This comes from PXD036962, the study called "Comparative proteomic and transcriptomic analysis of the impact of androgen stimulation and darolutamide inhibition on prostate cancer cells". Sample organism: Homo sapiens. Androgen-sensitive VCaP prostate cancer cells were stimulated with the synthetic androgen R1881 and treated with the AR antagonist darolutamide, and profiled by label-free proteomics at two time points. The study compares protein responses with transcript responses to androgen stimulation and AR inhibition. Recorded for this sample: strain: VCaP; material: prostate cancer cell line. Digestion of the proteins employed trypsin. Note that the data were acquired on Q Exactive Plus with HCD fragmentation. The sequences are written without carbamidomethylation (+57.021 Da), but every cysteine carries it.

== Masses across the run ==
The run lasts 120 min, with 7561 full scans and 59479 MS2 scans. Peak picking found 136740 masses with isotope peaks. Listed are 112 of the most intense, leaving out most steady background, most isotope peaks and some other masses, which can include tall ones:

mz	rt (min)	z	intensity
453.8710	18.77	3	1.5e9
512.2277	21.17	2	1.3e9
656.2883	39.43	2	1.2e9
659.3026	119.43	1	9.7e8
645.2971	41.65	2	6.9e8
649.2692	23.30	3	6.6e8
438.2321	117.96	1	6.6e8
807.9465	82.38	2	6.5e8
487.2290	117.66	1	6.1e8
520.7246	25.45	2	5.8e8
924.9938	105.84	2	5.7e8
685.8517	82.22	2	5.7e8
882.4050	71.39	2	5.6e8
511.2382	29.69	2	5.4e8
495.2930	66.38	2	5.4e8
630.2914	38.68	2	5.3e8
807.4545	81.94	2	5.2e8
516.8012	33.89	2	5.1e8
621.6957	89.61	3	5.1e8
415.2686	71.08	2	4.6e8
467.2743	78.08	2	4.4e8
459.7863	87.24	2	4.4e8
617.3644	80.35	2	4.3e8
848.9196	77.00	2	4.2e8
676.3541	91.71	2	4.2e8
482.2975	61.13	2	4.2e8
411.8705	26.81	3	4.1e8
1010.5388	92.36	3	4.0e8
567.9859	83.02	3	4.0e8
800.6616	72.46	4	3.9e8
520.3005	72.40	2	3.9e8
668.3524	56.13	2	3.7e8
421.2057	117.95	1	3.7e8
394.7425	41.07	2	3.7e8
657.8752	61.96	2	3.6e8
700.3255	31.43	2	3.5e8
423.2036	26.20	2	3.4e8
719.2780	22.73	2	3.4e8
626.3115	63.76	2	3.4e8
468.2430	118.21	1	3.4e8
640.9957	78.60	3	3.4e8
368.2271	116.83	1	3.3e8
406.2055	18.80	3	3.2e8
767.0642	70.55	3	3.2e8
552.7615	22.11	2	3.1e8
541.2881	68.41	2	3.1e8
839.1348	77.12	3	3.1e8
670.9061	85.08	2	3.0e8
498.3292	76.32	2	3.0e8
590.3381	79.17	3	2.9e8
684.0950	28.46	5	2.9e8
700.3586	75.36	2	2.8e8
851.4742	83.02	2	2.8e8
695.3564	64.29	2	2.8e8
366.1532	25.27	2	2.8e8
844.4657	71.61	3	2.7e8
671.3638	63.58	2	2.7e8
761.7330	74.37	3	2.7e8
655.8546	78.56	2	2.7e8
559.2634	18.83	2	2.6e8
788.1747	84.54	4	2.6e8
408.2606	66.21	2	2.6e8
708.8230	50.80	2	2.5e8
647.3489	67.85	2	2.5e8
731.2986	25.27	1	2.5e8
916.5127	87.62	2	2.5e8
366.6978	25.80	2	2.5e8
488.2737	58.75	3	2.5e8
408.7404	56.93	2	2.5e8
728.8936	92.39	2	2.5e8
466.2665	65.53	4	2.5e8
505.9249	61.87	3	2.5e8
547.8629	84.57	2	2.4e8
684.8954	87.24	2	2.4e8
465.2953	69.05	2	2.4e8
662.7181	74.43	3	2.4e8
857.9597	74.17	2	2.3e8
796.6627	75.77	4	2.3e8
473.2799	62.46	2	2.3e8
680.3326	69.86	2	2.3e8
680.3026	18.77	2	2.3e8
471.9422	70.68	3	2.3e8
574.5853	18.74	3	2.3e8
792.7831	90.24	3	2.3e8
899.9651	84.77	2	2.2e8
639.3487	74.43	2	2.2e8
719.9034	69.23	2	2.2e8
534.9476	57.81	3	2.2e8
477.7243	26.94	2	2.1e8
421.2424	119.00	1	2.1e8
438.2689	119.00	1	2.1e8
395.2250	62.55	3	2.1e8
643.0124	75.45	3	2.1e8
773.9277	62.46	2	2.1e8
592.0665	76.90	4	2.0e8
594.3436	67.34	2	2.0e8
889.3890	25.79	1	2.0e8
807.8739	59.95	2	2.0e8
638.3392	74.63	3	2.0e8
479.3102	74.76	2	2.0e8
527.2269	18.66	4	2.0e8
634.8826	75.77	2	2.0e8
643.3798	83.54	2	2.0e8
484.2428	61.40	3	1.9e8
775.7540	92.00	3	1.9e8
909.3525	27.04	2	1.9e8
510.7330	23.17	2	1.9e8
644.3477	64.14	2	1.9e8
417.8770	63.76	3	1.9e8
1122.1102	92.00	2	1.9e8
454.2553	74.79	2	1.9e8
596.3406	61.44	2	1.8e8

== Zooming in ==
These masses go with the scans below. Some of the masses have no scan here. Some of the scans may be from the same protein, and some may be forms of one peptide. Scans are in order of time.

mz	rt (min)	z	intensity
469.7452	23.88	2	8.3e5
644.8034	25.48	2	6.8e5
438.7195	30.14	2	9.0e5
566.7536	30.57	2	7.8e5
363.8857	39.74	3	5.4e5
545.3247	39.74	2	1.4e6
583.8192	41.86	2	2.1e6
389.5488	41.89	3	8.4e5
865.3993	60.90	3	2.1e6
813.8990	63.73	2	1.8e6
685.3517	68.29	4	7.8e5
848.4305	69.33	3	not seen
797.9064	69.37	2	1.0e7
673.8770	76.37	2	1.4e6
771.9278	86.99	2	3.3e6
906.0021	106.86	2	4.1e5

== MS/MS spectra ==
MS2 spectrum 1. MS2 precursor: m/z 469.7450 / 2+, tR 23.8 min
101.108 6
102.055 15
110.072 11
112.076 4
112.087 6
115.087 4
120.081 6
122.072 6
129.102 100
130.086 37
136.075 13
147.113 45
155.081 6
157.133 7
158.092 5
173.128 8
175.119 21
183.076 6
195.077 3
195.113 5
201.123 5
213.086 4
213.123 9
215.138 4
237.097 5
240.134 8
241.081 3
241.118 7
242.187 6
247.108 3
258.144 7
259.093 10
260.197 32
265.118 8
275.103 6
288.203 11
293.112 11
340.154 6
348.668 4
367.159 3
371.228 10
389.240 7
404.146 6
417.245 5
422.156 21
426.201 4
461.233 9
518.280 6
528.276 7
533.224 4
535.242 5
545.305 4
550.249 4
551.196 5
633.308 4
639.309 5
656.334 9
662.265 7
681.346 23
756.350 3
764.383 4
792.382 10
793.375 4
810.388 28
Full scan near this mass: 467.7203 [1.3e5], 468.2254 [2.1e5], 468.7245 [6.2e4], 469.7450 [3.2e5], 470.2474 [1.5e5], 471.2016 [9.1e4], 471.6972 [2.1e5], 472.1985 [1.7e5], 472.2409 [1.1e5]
Explained peaks:
  147.113 y(1) +K
  260.197 y(2) +L
  389.240 y(3) +E
  518.280 y(4) +E
  681.346 y(5) +Y
  810.388 y(6) +E
  258.144 b(2) +KE
  550.249 b(4) +YE
  340.154 b(5)^2 +E
  792.382 b(6) +L
  129.102 y(1)-H2O
  130.086 y(1)-NH3
  242.187 y(2)-H2O
  371.228 y(3)-H2O
  240.134 b(2)-H2O
  241.118 b(2)-NH3
  533.224 b(4)-NH3
  662.265 b(5)-NH3
  101.108 a(1)
  764.383 a(6)
  461.233 p-NH3^2
  241.081 internal EE-H2O
  259.093 internal EE
  265.118 internal EY-CO
  275.103 internal EY-H2O
  293.112 internal EY
  404.146 internal EYE-H2O
  422.156 internal EYE
  535.242 internal YEEL
  551.196 internal EYEE
  102.055 immonium E
  136.075 immonium Y
Sequence: KEYEELK
ID confidence: 0.99
Source protein: GDP-fucose protein O-fucosyltransferase 2 (POFUT2, Q9Y2G5) (or a close relative)

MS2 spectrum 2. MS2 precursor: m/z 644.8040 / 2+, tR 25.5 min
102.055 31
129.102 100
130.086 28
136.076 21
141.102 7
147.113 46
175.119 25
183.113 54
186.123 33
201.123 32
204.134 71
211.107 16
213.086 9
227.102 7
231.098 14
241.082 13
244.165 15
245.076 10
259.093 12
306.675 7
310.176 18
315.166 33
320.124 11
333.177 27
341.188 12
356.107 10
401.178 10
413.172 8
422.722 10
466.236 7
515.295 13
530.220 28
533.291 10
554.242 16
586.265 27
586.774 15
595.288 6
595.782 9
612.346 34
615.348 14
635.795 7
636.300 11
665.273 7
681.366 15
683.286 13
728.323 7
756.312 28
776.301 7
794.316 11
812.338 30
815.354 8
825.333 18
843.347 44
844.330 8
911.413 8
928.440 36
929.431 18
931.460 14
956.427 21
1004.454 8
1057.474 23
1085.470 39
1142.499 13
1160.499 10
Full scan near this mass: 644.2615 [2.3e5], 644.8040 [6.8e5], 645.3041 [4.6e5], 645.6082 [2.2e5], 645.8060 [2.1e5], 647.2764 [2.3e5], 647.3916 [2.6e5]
Explained peaks:
  147.113 y(1) +K
  204.134 y(2) +G
  333.177 y(3) +E
  533.291 y(5) +SI
  401.178 b(3) +RDE
  530.220 b(4) +E
  756.312 b(6) +PE
  843.347 b(7) +S
  956.427 b(8) +I
  1085.470 b(9) +E
  1142.499 b(10) +G
  129.102 y(1)-H2O
  130.086 y(1)-NH3
  186.123 y(2)-H2O
  315.166 y(3)-H2O
  825.333 b(7)-H2O
  413.172 b(7)-H2O^2
  728.323 a(6)
  815.354 a(7)
  928.440 a(8)
  1057.474 a(9)
  635.795 p-H2O^2
  102.055 immonium E
Sequence: RDEEPESIEGK
ID confidence: 0.99
Source protein: Zinc finger protein 609 (ZNF609, O15014)

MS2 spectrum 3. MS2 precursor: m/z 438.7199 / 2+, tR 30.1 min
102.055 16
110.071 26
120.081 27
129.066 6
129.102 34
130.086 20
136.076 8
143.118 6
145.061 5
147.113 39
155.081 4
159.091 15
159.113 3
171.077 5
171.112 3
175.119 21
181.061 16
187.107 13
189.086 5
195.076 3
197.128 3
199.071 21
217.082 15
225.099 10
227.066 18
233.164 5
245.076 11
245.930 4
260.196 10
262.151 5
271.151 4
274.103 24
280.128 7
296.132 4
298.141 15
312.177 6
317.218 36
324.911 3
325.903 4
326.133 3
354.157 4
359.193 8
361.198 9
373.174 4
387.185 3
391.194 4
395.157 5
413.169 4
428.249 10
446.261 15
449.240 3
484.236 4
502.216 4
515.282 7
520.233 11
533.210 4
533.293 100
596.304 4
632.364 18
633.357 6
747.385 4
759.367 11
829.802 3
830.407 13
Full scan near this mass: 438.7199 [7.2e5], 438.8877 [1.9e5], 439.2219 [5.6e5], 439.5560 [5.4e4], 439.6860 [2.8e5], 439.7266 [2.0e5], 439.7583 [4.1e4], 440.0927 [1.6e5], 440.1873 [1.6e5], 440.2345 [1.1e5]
Explained peaks:
  147.113 y(1) +K
  260.196 y(2) +L
  317.218 y(3) +G
  446.261 y(4) +E
  533.293 y(5) +S
  632.364 y(6) +V
  747.385 y(7) +D
  245.076 b(2) +ED
  129.102 y(1)-H2O
  130.086 y(1)-NH3
  428.249 y(4)-H2O
  515.282 y(5)-H2O
  227.066 b(2)-H2O
  326.133 b(3)-H2O
  413.169 b(4)-H2O
  102.055 a(1)
  217.082 a(2)
  143.118 internal GL-CO
  159.113 internal VS-CO
  171.112 internal GL
  187.107 internal VS
  274.103 internal SEG
  373.174 internal VSEG
  387.185 internal SEGL
Sequence: EDVSEGLK
ID confidence: 0.99
Source protein: DIS3-like exonuclease 2 (DIS3L2, Q8IYB7)

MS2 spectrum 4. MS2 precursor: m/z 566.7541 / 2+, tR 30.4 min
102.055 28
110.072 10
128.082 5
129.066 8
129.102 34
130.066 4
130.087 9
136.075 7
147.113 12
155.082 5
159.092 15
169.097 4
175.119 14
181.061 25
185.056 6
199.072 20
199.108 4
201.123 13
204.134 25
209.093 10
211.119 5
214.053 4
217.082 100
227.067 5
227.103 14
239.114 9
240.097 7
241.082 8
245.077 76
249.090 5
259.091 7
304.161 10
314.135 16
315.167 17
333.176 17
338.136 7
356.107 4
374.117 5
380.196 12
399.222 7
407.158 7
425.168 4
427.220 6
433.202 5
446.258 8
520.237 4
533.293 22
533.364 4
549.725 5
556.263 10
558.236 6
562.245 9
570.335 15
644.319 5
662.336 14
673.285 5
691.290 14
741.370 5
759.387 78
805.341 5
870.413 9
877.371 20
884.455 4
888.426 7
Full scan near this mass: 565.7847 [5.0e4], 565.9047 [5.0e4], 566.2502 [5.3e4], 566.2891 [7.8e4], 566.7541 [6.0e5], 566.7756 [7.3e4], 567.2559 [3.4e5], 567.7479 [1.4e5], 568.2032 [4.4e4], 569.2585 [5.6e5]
Compared with scan 2, the neutral mass is about 156.10 Da lighter. The peaks in common include that scan's y(1), y(2), y(3) and y(5). Shifted by that mass: that scan's b(3) to 245.077 (b(2) here), b(4) to 374.117 (b(3) here).
Explained peaks:
  147.113 y(1) +K
  204.134 y(2) +G
  333.176 y(3) +E
  446.258 y(4) +I
  533.293 y(5) +S
  662.336 y(6) +E
  759.387 y(7) +P
  380.196 y(7)^2
  888.426 y(8) +E
  245.077 b(2) +DE
  374.117 b(3) +E
  129.102 y(1)-H2O
  130.087 y(1)-NH3
  315.167 y(3)-H2O
  644.319 y(6)-H2O
  741.370 y(7)-H2O
  870.413 y(8)-H2O
  227.067 b(2)-H2O
  356.107 b(3)-H2O
  217.082 a(2)
  558.236 p-NH3^2
  199.108 internal EP-CO
  201.123 internal SI
  209.093 internal EP-H2O
  227.103 internal EP
  241.082 internal EE-H2O
  259.091 internal EE
  314.135 internal PES
  427.220 internal PESI
  556.263 internal PESIE
  102.055 immonium E
Sequence: DEEPESIEGK
ID confidence: 0.99
Source protein: Zinc finger protein 609 (ZNF609, O15014)

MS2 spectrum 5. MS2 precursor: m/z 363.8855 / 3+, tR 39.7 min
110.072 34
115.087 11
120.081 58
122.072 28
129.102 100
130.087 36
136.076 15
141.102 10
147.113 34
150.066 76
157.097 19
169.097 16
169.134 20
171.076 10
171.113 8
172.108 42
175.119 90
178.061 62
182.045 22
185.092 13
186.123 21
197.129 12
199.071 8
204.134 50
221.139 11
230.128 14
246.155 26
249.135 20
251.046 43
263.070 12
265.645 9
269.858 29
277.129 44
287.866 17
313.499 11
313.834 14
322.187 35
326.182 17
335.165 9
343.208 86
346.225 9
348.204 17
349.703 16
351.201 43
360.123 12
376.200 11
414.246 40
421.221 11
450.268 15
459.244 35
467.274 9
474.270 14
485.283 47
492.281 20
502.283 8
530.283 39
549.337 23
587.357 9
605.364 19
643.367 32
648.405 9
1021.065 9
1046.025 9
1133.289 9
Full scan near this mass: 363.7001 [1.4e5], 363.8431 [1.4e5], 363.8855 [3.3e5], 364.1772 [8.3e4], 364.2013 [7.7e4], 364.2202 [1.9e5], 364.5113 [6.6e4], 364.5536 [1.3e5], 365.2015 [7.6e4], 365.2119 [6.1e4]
Explained peaks:
  175.119 y(1) +R
  246.155 y(2) +A
  343.208 y(3) +P
  172.108 y(3)^2
  414.246 y(4) +A
  485.283 y(5) +A
  492.281 b(4)
  605.364 b(5) +I
  326.182 y(3)-NH3
  474.270 b(4)-H2O
  587.357 b(5)-H2O
  136.076 immonium Y
Sequence: KLYSIAAPAR
ID confidence: 0.99
Source protein: Lysophosphatidylserine lipase ABHD12 (ABHD12, Q8N2K0)

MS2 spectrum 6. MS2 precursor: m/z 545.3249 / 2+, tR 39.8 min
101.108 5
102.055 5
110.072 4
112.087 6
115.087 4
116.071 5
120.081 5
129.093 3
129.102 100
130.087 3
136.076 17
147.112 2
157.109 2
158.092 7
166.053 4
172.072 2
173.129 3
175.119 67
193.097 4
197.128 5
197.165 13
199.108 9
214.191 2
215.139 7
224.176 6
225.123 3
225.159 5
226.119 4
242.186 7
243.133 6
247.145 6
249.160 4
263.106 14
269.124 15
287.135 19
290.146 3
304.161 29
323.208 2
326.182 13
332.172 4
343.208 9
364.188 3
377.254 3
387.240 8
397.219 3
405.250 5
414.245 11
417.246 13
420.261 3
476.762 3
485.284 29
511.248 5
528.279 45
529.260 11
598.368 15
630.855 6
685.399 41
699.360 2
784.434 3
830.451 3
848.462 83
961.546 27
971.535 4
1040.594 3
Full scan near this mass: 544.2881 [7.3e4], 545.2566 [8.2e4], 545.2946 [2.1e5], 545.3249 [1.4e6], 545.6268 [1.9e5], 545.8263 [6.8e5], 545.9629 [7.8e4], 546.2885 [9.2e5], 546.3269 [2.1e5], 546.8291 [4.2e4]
Same neutral mass as scan 5, at another charge and at about the same time. Shared peaks include that scan's y(1), y(3), y(4) and y(5).
Explained peaks:
  175.119 y(1) +R
  343.208 y(3) +PA
  414.245 y(4) +A
  485.284 y(5) +A
  598.368 y(6) +I
  685.399 y(7) +S
  848.462 y(8) +Y
  961.546 y(9) +L
  242.186 b(2) +KL
  405.250 b(3) +Y
  157.109 y(1)-H2O
  158.092 y(1)-NH3
  326.182 y(3)-NH3
  397.219 y(4)-NH3
  830.451 y(8)-H2O
  224.176 b(2)-H2O
  225.159 b(2)-NH3
  387.240 b(3)-H2O
  101.108 a(1)
  214.191 a(2)
  377.254 a(3)
  364.188 internal LYS
  112.087 immonium R-NH3
  136.076 immonium Y
Sequence: KLYSIAAPAR
ID confidence: 0.99
Source protein: Lysophosphatidylserine lipase ABHD12 (ABHD12, Q8N2K0)

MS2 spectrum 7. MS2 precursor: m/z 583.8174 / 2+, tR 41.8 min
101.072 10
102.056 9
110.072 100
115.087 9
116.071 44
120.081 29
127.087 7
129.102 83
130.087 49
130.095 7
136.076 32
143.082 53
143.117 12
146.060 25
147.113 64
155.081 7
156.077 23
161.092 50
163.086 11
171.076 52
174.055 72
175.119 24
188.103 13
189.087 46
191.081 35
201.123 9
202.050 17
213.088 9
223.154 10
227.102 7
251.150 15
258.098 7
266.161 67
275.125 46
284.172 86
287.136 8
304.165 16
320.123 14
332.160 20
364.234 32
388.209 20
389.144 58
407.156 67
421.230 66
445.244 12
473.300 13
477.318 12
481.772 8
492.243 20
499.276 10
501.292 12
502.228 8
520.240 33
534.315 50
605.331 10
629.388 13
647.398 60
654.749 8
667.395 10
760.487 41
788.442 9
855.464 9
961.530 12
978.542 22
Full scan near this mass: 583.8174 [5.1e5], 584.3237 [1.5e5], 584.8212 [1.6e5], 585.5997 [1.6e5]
Explained peaks:
  147.113 y(1) +K
  284.172 y(2) +H
  421.230 y(3) +H
  534.315 y(4) +L
  647.398 y(5) +I
  760.487 y(6) +L
  978.542 y(7) +W[Dioxidation]
  189.087 b(2) +ST
  407.156 b(3) +W[Dioxidation]
  520.240 b(4) +L
  129.102 y(1)-H2O
  130.087 y(1)-NH3
  266.161 y(2)-H2O
  961.530 y(7)-NH3
  171.076 b(2)-H2O
  389.144 b(3)-H2O
  502.228 b(4)-H2O
  161.092 a(2)
  492.243 a(4)
  223.154 internal LH-CO
  251.150 internal LH
  275.125 internal HH
  304.165 internal W[Dioxidation]L-CO
  320.123 internal TW[Dioxidation]
  332.160 internal W[Dioxidation]L
  364.234 internal ILH
  388.209 internal LHH
  445.244 internal W[Dioxidation]LI
  477.318 internal LILH
  501.292 internal ILHH
  110.072 immonium H
Sequence: STW[Dioxidation]LILHHK
ID confidence: 0.90
Source protein: Cytochrome b5 (CYB5A, P00167)

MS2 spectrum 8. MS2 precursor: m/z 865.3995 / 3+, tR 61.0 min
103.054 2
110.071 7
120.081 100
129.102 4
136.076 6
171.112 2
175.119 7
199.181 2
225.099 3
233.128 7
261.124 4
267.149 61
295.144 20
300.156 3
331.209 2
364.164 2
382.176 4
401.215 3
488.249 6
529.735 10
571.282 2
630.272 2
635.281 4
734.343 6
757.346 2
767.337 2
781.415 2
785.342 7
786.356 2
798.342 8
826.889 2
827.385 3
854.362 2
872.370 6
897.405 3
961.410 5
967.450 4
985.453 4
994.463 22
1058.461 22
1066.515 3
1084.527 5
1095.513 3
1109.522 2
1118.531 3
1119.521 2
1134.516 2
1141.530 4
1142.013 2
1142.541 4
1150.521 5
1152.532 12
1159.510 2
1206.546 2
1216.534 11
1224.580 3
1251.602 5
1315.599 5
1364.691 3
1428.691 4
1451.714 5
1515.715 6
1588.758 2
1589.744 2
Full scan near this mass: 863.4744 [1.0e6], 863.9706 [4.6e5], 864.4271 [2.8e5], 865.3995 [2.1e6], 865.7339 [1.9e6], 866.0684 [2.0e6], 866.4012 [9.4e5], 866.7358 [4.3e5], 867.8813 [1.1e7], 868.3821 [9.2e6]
Explained peaks:
  175.119 y(1) +R
  401.215 y(3) +PE
  488.249 y(4) +S
  635.281 y(5) +M[Oxidation]
  798.342 y(6) +Y
  961.410 y(7) +Y
  1058.461 y(8) +P
  529.735 y(8)^2
  1159.510 y(9) +T
  1216.534 y(10) +G
  1315.599 y(11) +V
  1428.691 y(12) +L
  1515.715 y(13) +S
  826.889 y(14)^2 +H
  1150.521 y(21)^2
  295.144 b(2) +FF
  382.176 b(3) +S
  571.282 y(5)-CH4SO
  734.343 y(6)-CH4SO
  897.405 y(7)-CH4SO
  994.463 y(8)-CH4SO
  1095.513 y(9)-CH4SO
  1152.532 y(10)-CH4SO
  1251.602 y(11)-CH4SO
  1364.691 y(12)-CH4SO
  1451.714 y(13)-CH4SO
  1118.531 y(21)-CH4SO^2
  1141.530 y(21)-H2O^2
  1142.013 y(21)-NH3^2
  364.164 b(3)-H2O
  267.149 a(2)
  225.099 internal HS
  233.128 internal PY-CO
  261.124 internal PY
  110.071 immonium H
  120.081 immonium F
  136.076 immonium Y
  827.385 y(14)^2 M+1
Sequence: FFSSETTAAHSLVGTPYYM[Oxidation]SPER
ID confidence: 0.99
Source protein: Serine/threonine-protein kinase Nek6 (NEK6, Q9HC98)

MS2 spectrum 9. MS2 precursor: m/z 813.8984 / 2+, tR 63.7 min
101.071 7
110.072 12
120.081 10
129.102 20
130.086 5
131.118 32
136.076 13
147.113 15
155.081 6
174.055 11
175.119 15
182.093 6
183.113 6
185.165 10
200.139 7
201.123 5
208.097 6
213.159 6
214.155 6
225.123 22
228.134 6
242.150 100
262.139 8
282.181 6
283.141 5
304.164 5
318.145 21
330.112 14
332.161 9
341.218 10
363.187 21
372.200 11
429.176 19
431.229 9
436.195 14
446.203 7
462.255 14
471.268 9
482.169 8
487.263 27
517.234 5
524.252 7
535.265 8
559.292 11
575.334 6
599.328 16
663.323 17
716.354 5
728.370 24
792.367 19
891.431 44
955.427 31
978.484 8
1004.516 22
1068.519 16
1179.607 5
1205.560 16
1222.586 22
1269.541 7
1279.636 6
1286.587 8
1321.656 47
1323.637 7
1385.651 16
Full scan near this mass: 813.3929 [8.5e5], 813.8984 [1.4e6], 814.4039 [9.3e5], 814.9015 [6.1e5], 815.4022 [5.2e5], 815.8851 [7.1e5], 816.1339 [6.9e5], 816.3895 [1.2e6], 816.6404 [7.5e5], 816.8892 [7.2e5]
Explained peaks:
  175.119 y(1) +R
  436.195 y(3) +NM[Oxidation]
  535.265 y(4) +V
  663.323 y(5) +Q
  792.367 y(6) +E
  955.427 y(7) +Y
  1068.519 y(8) +L
  1286.587 y(9) +W[Dioxidation]
  1385.651 y(10) +V
  242.150 b(2) +IQ
  341.218 b(3) +V
  559.292 b(4) +W[Dioxidation]
  372.200 y(3)-CH4SO
  471.268 y(4)-CH4SO
  599.328 y(5)-CH4SO
  728.370 y(6)-CH4SO
  891.431 y(7)-CH4SO
  1004.516 y(8)-CH4SO
  1222.586 y(9)-CH4SO
  1321.656 y(10)-CH4SO
  225.123 b(2)-NH3
  214.155 a(2)
  431.229 internal VW[Dioxidation]L
  446.203 internal QVW[Dioxidation]
  101.071 immonium Q
  136.076 immonium Y
Sequence: IQVW[Dioxidation]LYEQVNM[Oxidation]R
ID confidence: 0.90
Source protein: Small nuclear ribonucleoprotein E (SNRPE, P62304)

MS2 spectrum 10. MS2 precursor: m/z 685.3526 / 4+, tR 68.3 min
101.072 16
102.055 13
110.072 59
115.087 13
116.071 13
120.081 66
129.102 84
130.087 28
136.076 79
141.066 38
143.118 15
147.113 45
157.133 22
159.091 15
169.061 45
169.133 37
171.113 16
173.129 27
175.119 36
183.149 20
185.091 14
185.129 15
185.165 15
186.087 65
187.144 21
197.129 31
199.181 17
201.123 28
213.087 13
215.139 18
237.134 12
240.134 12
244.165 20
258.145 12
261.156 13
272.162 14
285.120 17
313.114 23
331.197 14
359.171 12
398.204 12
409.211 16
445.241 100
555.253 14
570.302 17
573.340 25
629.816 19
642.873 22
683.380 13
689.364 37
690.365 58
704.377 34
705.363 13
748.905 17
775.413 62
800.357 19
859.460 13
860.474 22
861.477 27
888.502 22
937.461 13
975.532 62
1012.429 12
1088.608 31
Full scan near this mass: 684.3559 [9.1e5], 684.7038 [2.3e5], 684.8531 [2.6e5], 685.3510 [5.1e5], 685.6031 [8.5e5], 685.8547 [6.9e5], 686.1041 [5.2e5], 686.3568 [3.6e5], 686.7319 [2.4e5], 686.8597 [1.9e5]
Explained peaks:
  147.113 y(1) +K
  261.156 y(2) +N
  445.241 y(4) +PS
  573.340 y(5) +K
  704.377 y(6) +M
  775.413 y(7) +A
  888.502 y(8) +I
  975.532 y(9) +S
  1088.608 y(10) +I
  642.873 y(12)^2 +PV
  748.905 y(14)^2 +PD
  186.087 b(2) +AN
  129.102 y(1)-H2O
  130.087 y(1)-NH3
  169.061 b(2)-NH3
  313.114 b(4)-NH3
  240.134 internal SGL-H2O
  258.145 internal SGL
  272.162 internal SIA
  409.211 internal VPDP
  102.055 immonium E
  110.072 immonium H
Sequence: ANSGLSM[Oxidation]ESIHVPDPVISIAMKPSNK
ID confidence: 0.90
Source protein: Elongation factor G, mitochondrial (GFM1, Q96RP9)

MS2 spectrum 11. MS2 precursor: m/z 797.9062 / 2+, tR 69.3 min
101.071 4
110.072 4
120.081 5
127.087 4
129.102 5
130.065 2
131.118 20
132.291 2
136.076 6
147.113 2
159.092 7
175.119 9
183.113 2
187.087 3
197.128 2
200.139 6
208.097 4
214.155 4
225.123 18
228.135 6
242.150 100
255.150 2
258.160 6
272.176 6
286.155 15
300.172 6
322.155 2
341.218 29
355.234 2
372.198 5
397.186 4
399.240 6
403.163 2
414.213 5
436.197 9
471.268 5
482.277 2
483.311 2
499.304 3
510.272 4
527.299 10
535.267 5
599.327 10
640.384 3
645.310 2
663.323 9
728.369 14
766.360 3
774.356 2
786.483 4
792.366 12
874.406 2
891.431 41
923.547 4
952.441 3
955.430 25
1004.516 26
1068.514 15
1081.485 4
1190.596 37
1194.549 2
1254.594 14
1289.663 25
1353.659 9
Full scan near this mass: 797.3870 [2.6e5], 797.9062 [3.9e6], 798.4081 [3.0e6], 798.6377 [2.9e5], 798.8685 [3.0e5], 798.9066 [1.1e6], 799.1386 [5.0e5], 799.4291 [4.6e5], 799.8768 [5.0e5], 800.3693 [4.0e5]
Compared with scan 9, this peptide measures about 31.98 Da lighter. Shared peaks include scan 9's b(3), y(1), y(3), y(4), y(5), y(6), y(7) and y(8). Moved by the same mass: scan 9's b(4) to 527.299, y(9) to 1254.594, y(10) to 1353.659.
Explained peaks:
  175.119 y(1) +R
  322.155 y(2) +M[Oxidation]
  436.197 y(3) +N
  535.267 y(4) +V
  663.323 y(5) +Q
  792.366 y(6) +E
  955.430 y(7) +Y
  1068.514 y(8) +L
  1254.594 y(9) +W
  1353.659 y(10) +V
  242.150 b(2) +IQ
  341.218 b(3) +V
  527.299 b(4) +W
  640.384 b(5) +L
  372.198 y(3)-CH4SO
  471.268 y(4)-CH4SO
  599.327 y(5)-CH4SO
  728.369 y(6)-CH4SO
  774.356 y(6)-H2O
  891.431 y(7)-CH4SO
  1004.516 y(8)-CH4SO
  1190.596 y(9)-CH4SO
  1289.663 y(10)-CH4SO
  225.123 b(2)-NH3
  510.272 b(4)-NH3
  214.155 a(2)
  499.304 a(4)
  200.139 internal QV-CO
  228.135 internal QV
  258.160 internal VW-CO
  272.176 internal WL-CO
  286.155 internal VW
  300.172 internal WL
  399.240 internal VWL
  414.213 internal QVW
  101.071 immonium Q
  136.076 immonium Y
  159.092 immonium W
Sequence: IQVWLYEQVNM[Oxidation]R
ID confidence: 0.99
Source protein: Small nuclear ribonucleoprotein E (SNRPE, P62304)

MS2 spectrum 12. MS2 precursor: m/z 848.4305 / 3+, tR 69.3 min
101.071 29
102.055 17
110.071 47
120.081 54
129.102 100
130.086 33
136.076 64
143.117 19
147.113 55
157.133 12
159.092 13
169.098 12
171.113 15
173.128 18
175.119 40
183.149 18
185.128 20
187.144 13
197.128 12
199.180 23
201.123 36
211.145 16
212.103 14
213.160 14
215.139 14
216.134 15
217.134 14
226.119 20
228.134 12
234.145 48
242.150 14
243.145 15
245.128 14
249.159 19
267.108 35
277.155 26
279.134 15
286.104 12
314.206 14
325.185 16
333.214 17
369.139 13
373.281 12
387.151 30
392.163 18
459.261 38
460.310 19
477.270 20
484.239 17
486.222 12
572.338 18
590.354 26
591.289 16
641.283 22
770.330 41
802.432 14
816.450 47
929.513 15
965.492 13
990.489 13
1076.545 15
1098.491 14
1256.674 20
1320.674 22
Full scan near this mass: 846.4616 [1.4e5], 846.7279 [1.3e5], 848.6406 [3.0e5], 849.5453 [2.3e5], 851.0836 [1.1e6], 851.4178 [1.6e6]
Explained peaks:
  147.113 y(1) +K
  234.145 y(2) +S
  333.214 y(3) +V
  816.450 y(8)
  929.513 y(9) +L
  1076.545 y(10) +M[Oxidation]
  1320.674 y(12) +PF
  641.283 b(6)
  770.330 b(7) +E
  129.102 y(1)-H2O
  130.086 y(1)-NH3
  216.134 y(2)-H2O
  286.104 b(3)-H2O
  387.151 b(4)-H2O
  486.222 b(5)-H2O
  392.163 internal PFM[Oxidation]
  484.239 internal PSLAD
  102.055 immonium E
  110.071 immonium H
  120.081 immonium F
Sequence: DSTTVHEPIN[Deamidated]KPFM[Oxidation]LPSLADVSK
ID confidence: 0.45
Close rivals: DSTTVHEPINKPFM[Oxidation]LPSLADVSK as its M+1 isotope, probability 0.45
Source protein: Glutamyl-tRNA(Gln) amidotransferase subunit A, mitochondrial (QRSL1, Q9H0R6)

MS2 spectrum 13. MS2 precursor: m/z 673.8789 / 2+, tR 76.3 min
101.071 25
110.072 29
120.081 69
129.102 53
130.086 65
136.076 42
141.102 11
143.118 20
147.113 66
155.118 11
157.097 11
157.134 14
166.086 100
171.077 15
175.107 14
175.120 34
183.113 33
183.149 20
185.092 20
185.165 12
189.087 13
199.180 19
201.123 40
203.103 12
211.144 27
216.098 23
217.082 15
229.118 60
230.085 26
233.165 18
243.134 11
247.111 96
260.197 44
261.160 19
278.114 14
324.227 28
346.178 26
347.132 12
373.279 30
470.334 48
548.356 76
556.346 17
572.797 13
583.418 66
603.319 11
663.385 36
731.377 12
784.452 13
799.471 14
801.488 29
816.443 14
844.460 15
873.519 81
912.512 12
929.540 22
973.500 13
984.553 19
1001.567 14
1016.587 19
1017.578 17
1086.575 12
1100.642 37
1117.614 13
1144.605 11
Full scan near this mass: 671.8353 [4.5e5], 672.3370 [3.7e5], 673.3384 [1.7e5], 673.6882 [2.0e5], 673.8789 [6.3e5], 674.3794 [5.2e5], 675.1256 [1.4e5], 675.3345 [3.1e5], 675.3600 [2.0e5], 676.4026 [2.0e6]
Explained peaks:
  175.120 y(1) +R
  548.356 y(4) +LIF
  663.385 y(5) +N[Deamidated]
  873.519 y(7) +PI
  1001.567 y(8) +Q
  1100.642 y(9) +V
  247.111 b(2) +VM[Oxidation]
  346.178 b(3) +V
  984.553 y(8)-NH3
  183.113 b(2)-CH4SO
  101.071 immonium Q
  120.081 immonium F
Sequence: VM[Oxidation]VQPIN[Deamidated]LIFR
ID confidence: 0.99
Source protein: Small nuclear ribonucleoprotein E (SNRPE, P62304)

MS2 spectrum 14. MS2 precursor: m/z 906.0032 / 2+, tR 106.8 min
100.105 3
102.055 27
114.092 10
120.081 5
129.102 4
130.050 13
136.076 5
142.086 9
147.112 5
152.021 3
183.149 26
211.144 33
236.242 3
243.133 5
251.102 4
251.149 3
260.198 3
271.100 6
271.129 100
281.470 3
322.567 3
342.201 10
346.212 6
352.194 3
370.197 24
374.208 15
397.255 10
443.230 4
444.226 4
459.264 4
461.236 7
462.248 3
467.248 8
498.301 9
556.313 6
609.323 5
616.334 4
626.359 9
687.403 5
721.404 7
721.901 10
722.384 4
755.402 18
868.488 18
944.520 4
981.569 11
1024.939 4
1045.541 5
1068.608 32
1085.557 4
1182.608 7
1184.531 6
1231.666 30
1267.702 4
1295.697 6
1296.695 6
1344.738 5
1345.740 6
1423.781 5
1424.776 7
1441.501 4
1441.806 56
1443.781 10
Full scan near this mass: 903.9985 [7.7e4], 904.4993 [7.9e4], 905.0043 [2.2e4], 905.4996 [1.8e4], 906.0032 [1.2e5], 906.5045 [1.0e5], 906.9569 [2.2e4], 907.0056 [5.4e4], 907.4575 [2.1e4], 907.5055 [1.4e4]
Explained peaks:
  147.112 y(1) +K
  260.198 y(2) +L
  397.255 y(3) +H
  498.301 y(4) +T
  626.359 y(5) +Q
  755.402 y(6) +E
  868.488 y(7) +L
  981.569 y(8) +L
  1068.608 y(9) +S
  1231.666 y(10) +Y
  616.334 y(10)^2
  1344.738 y(11) +L
  1441.806 y(12) +P
  721.404 y(12)^2
  142.086 b(1) +[Formyl]-I
  271.129 b(2) +E
  370.197 b(3) +V
  467.248 b(4) +P
  129.102 y(1)-H2O
  1423.781 y(12)-H2O
  1424.776 y(12)-NH3
  1295.697 b(11)-H2O
  114.092 a(1)
  243.133 a(2)
  342.201 a(3)
  183.149 internal PL-CO
  211.144 internal PL
  251.102 internal YS
  251.149 internal HL
  352.194 internal THL
  374.208 internal PLY
  461.236 internal PLYS
  687.403 internal PLYSLL
  102.055 immonium E
  136.076 immonium Y
  721.901 y(12)^2 M+1
  1296.695 b(11)-H2O M+1
  1345.740 y(11) M+1
Sequence: [Formyl]-IEVPLYSLLEQTHLK
ID confidence: 0.90
Source protein: Heat shock protein 105 kDa (HSPH1, Q92598)

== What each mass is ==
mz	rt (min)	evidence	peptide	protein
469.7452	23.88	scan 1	KEYEELK	POFUT2 (or a close relative)
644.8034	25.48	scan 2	RDEEPESIEGK	ZNF609
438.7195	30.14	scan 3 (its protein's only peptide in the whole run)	EDVSEGLK	DIS3L2 (rests on one peptide)
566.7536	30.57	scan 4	DEEPESIEGK	ZNF609
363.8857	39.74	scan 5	KLYSIAAPAR	ABHD12
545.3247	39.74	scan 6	KLYSIAAPAR	ABHD12
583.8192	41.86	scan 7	STW[Dioxidation]LILHHK	CYB5A
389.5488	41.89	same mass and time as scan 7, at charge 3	STW[Dioxidation]LILHHK	CYB5A
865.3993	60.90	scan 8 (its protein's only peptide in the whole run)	FFSSETTAAHSLVGTPYYM[Oxidation]SPER	NEK6 (rests on one peptide)
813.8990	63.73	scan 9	IQVW[Dioxidation]LYEQVNM[Oxidation]R	SNRPE
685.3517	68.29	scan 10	ANSGLSM[Oxidation]ESIHVPDPVISIAMKPSNK	GFM1
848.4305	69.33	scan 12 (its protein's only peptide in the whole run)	DSTTVHEPIN[Deamidated]KPFM[Oxidation]LPSLADVSK (uncertain)	QRSL1 (rests on one peptide)
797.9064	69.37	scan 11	IQVWLYEQVNM[Oxidation]R	SNRPE
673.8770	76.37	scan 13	VM[Oxidation]VQPIN[Deamidated]LIFR	SNRPE
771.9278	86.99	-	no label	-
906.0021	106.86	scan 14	[Formyl]-IEVPLYSLLEQTHLK	HSPH1

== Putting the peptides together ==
- Scans 2 and 4: 2 peptides of Zinc finger protein 609 (ZNF609, O15014). These scans cover residues 928-938 of its 1411 residues.
- Scans 9, 11 and 13: 2 peptides of Small nuclear ribonucleoprotein E (SNRPE, P62304). These scans cover residues 13-23 and 31-42 of its 92 residues.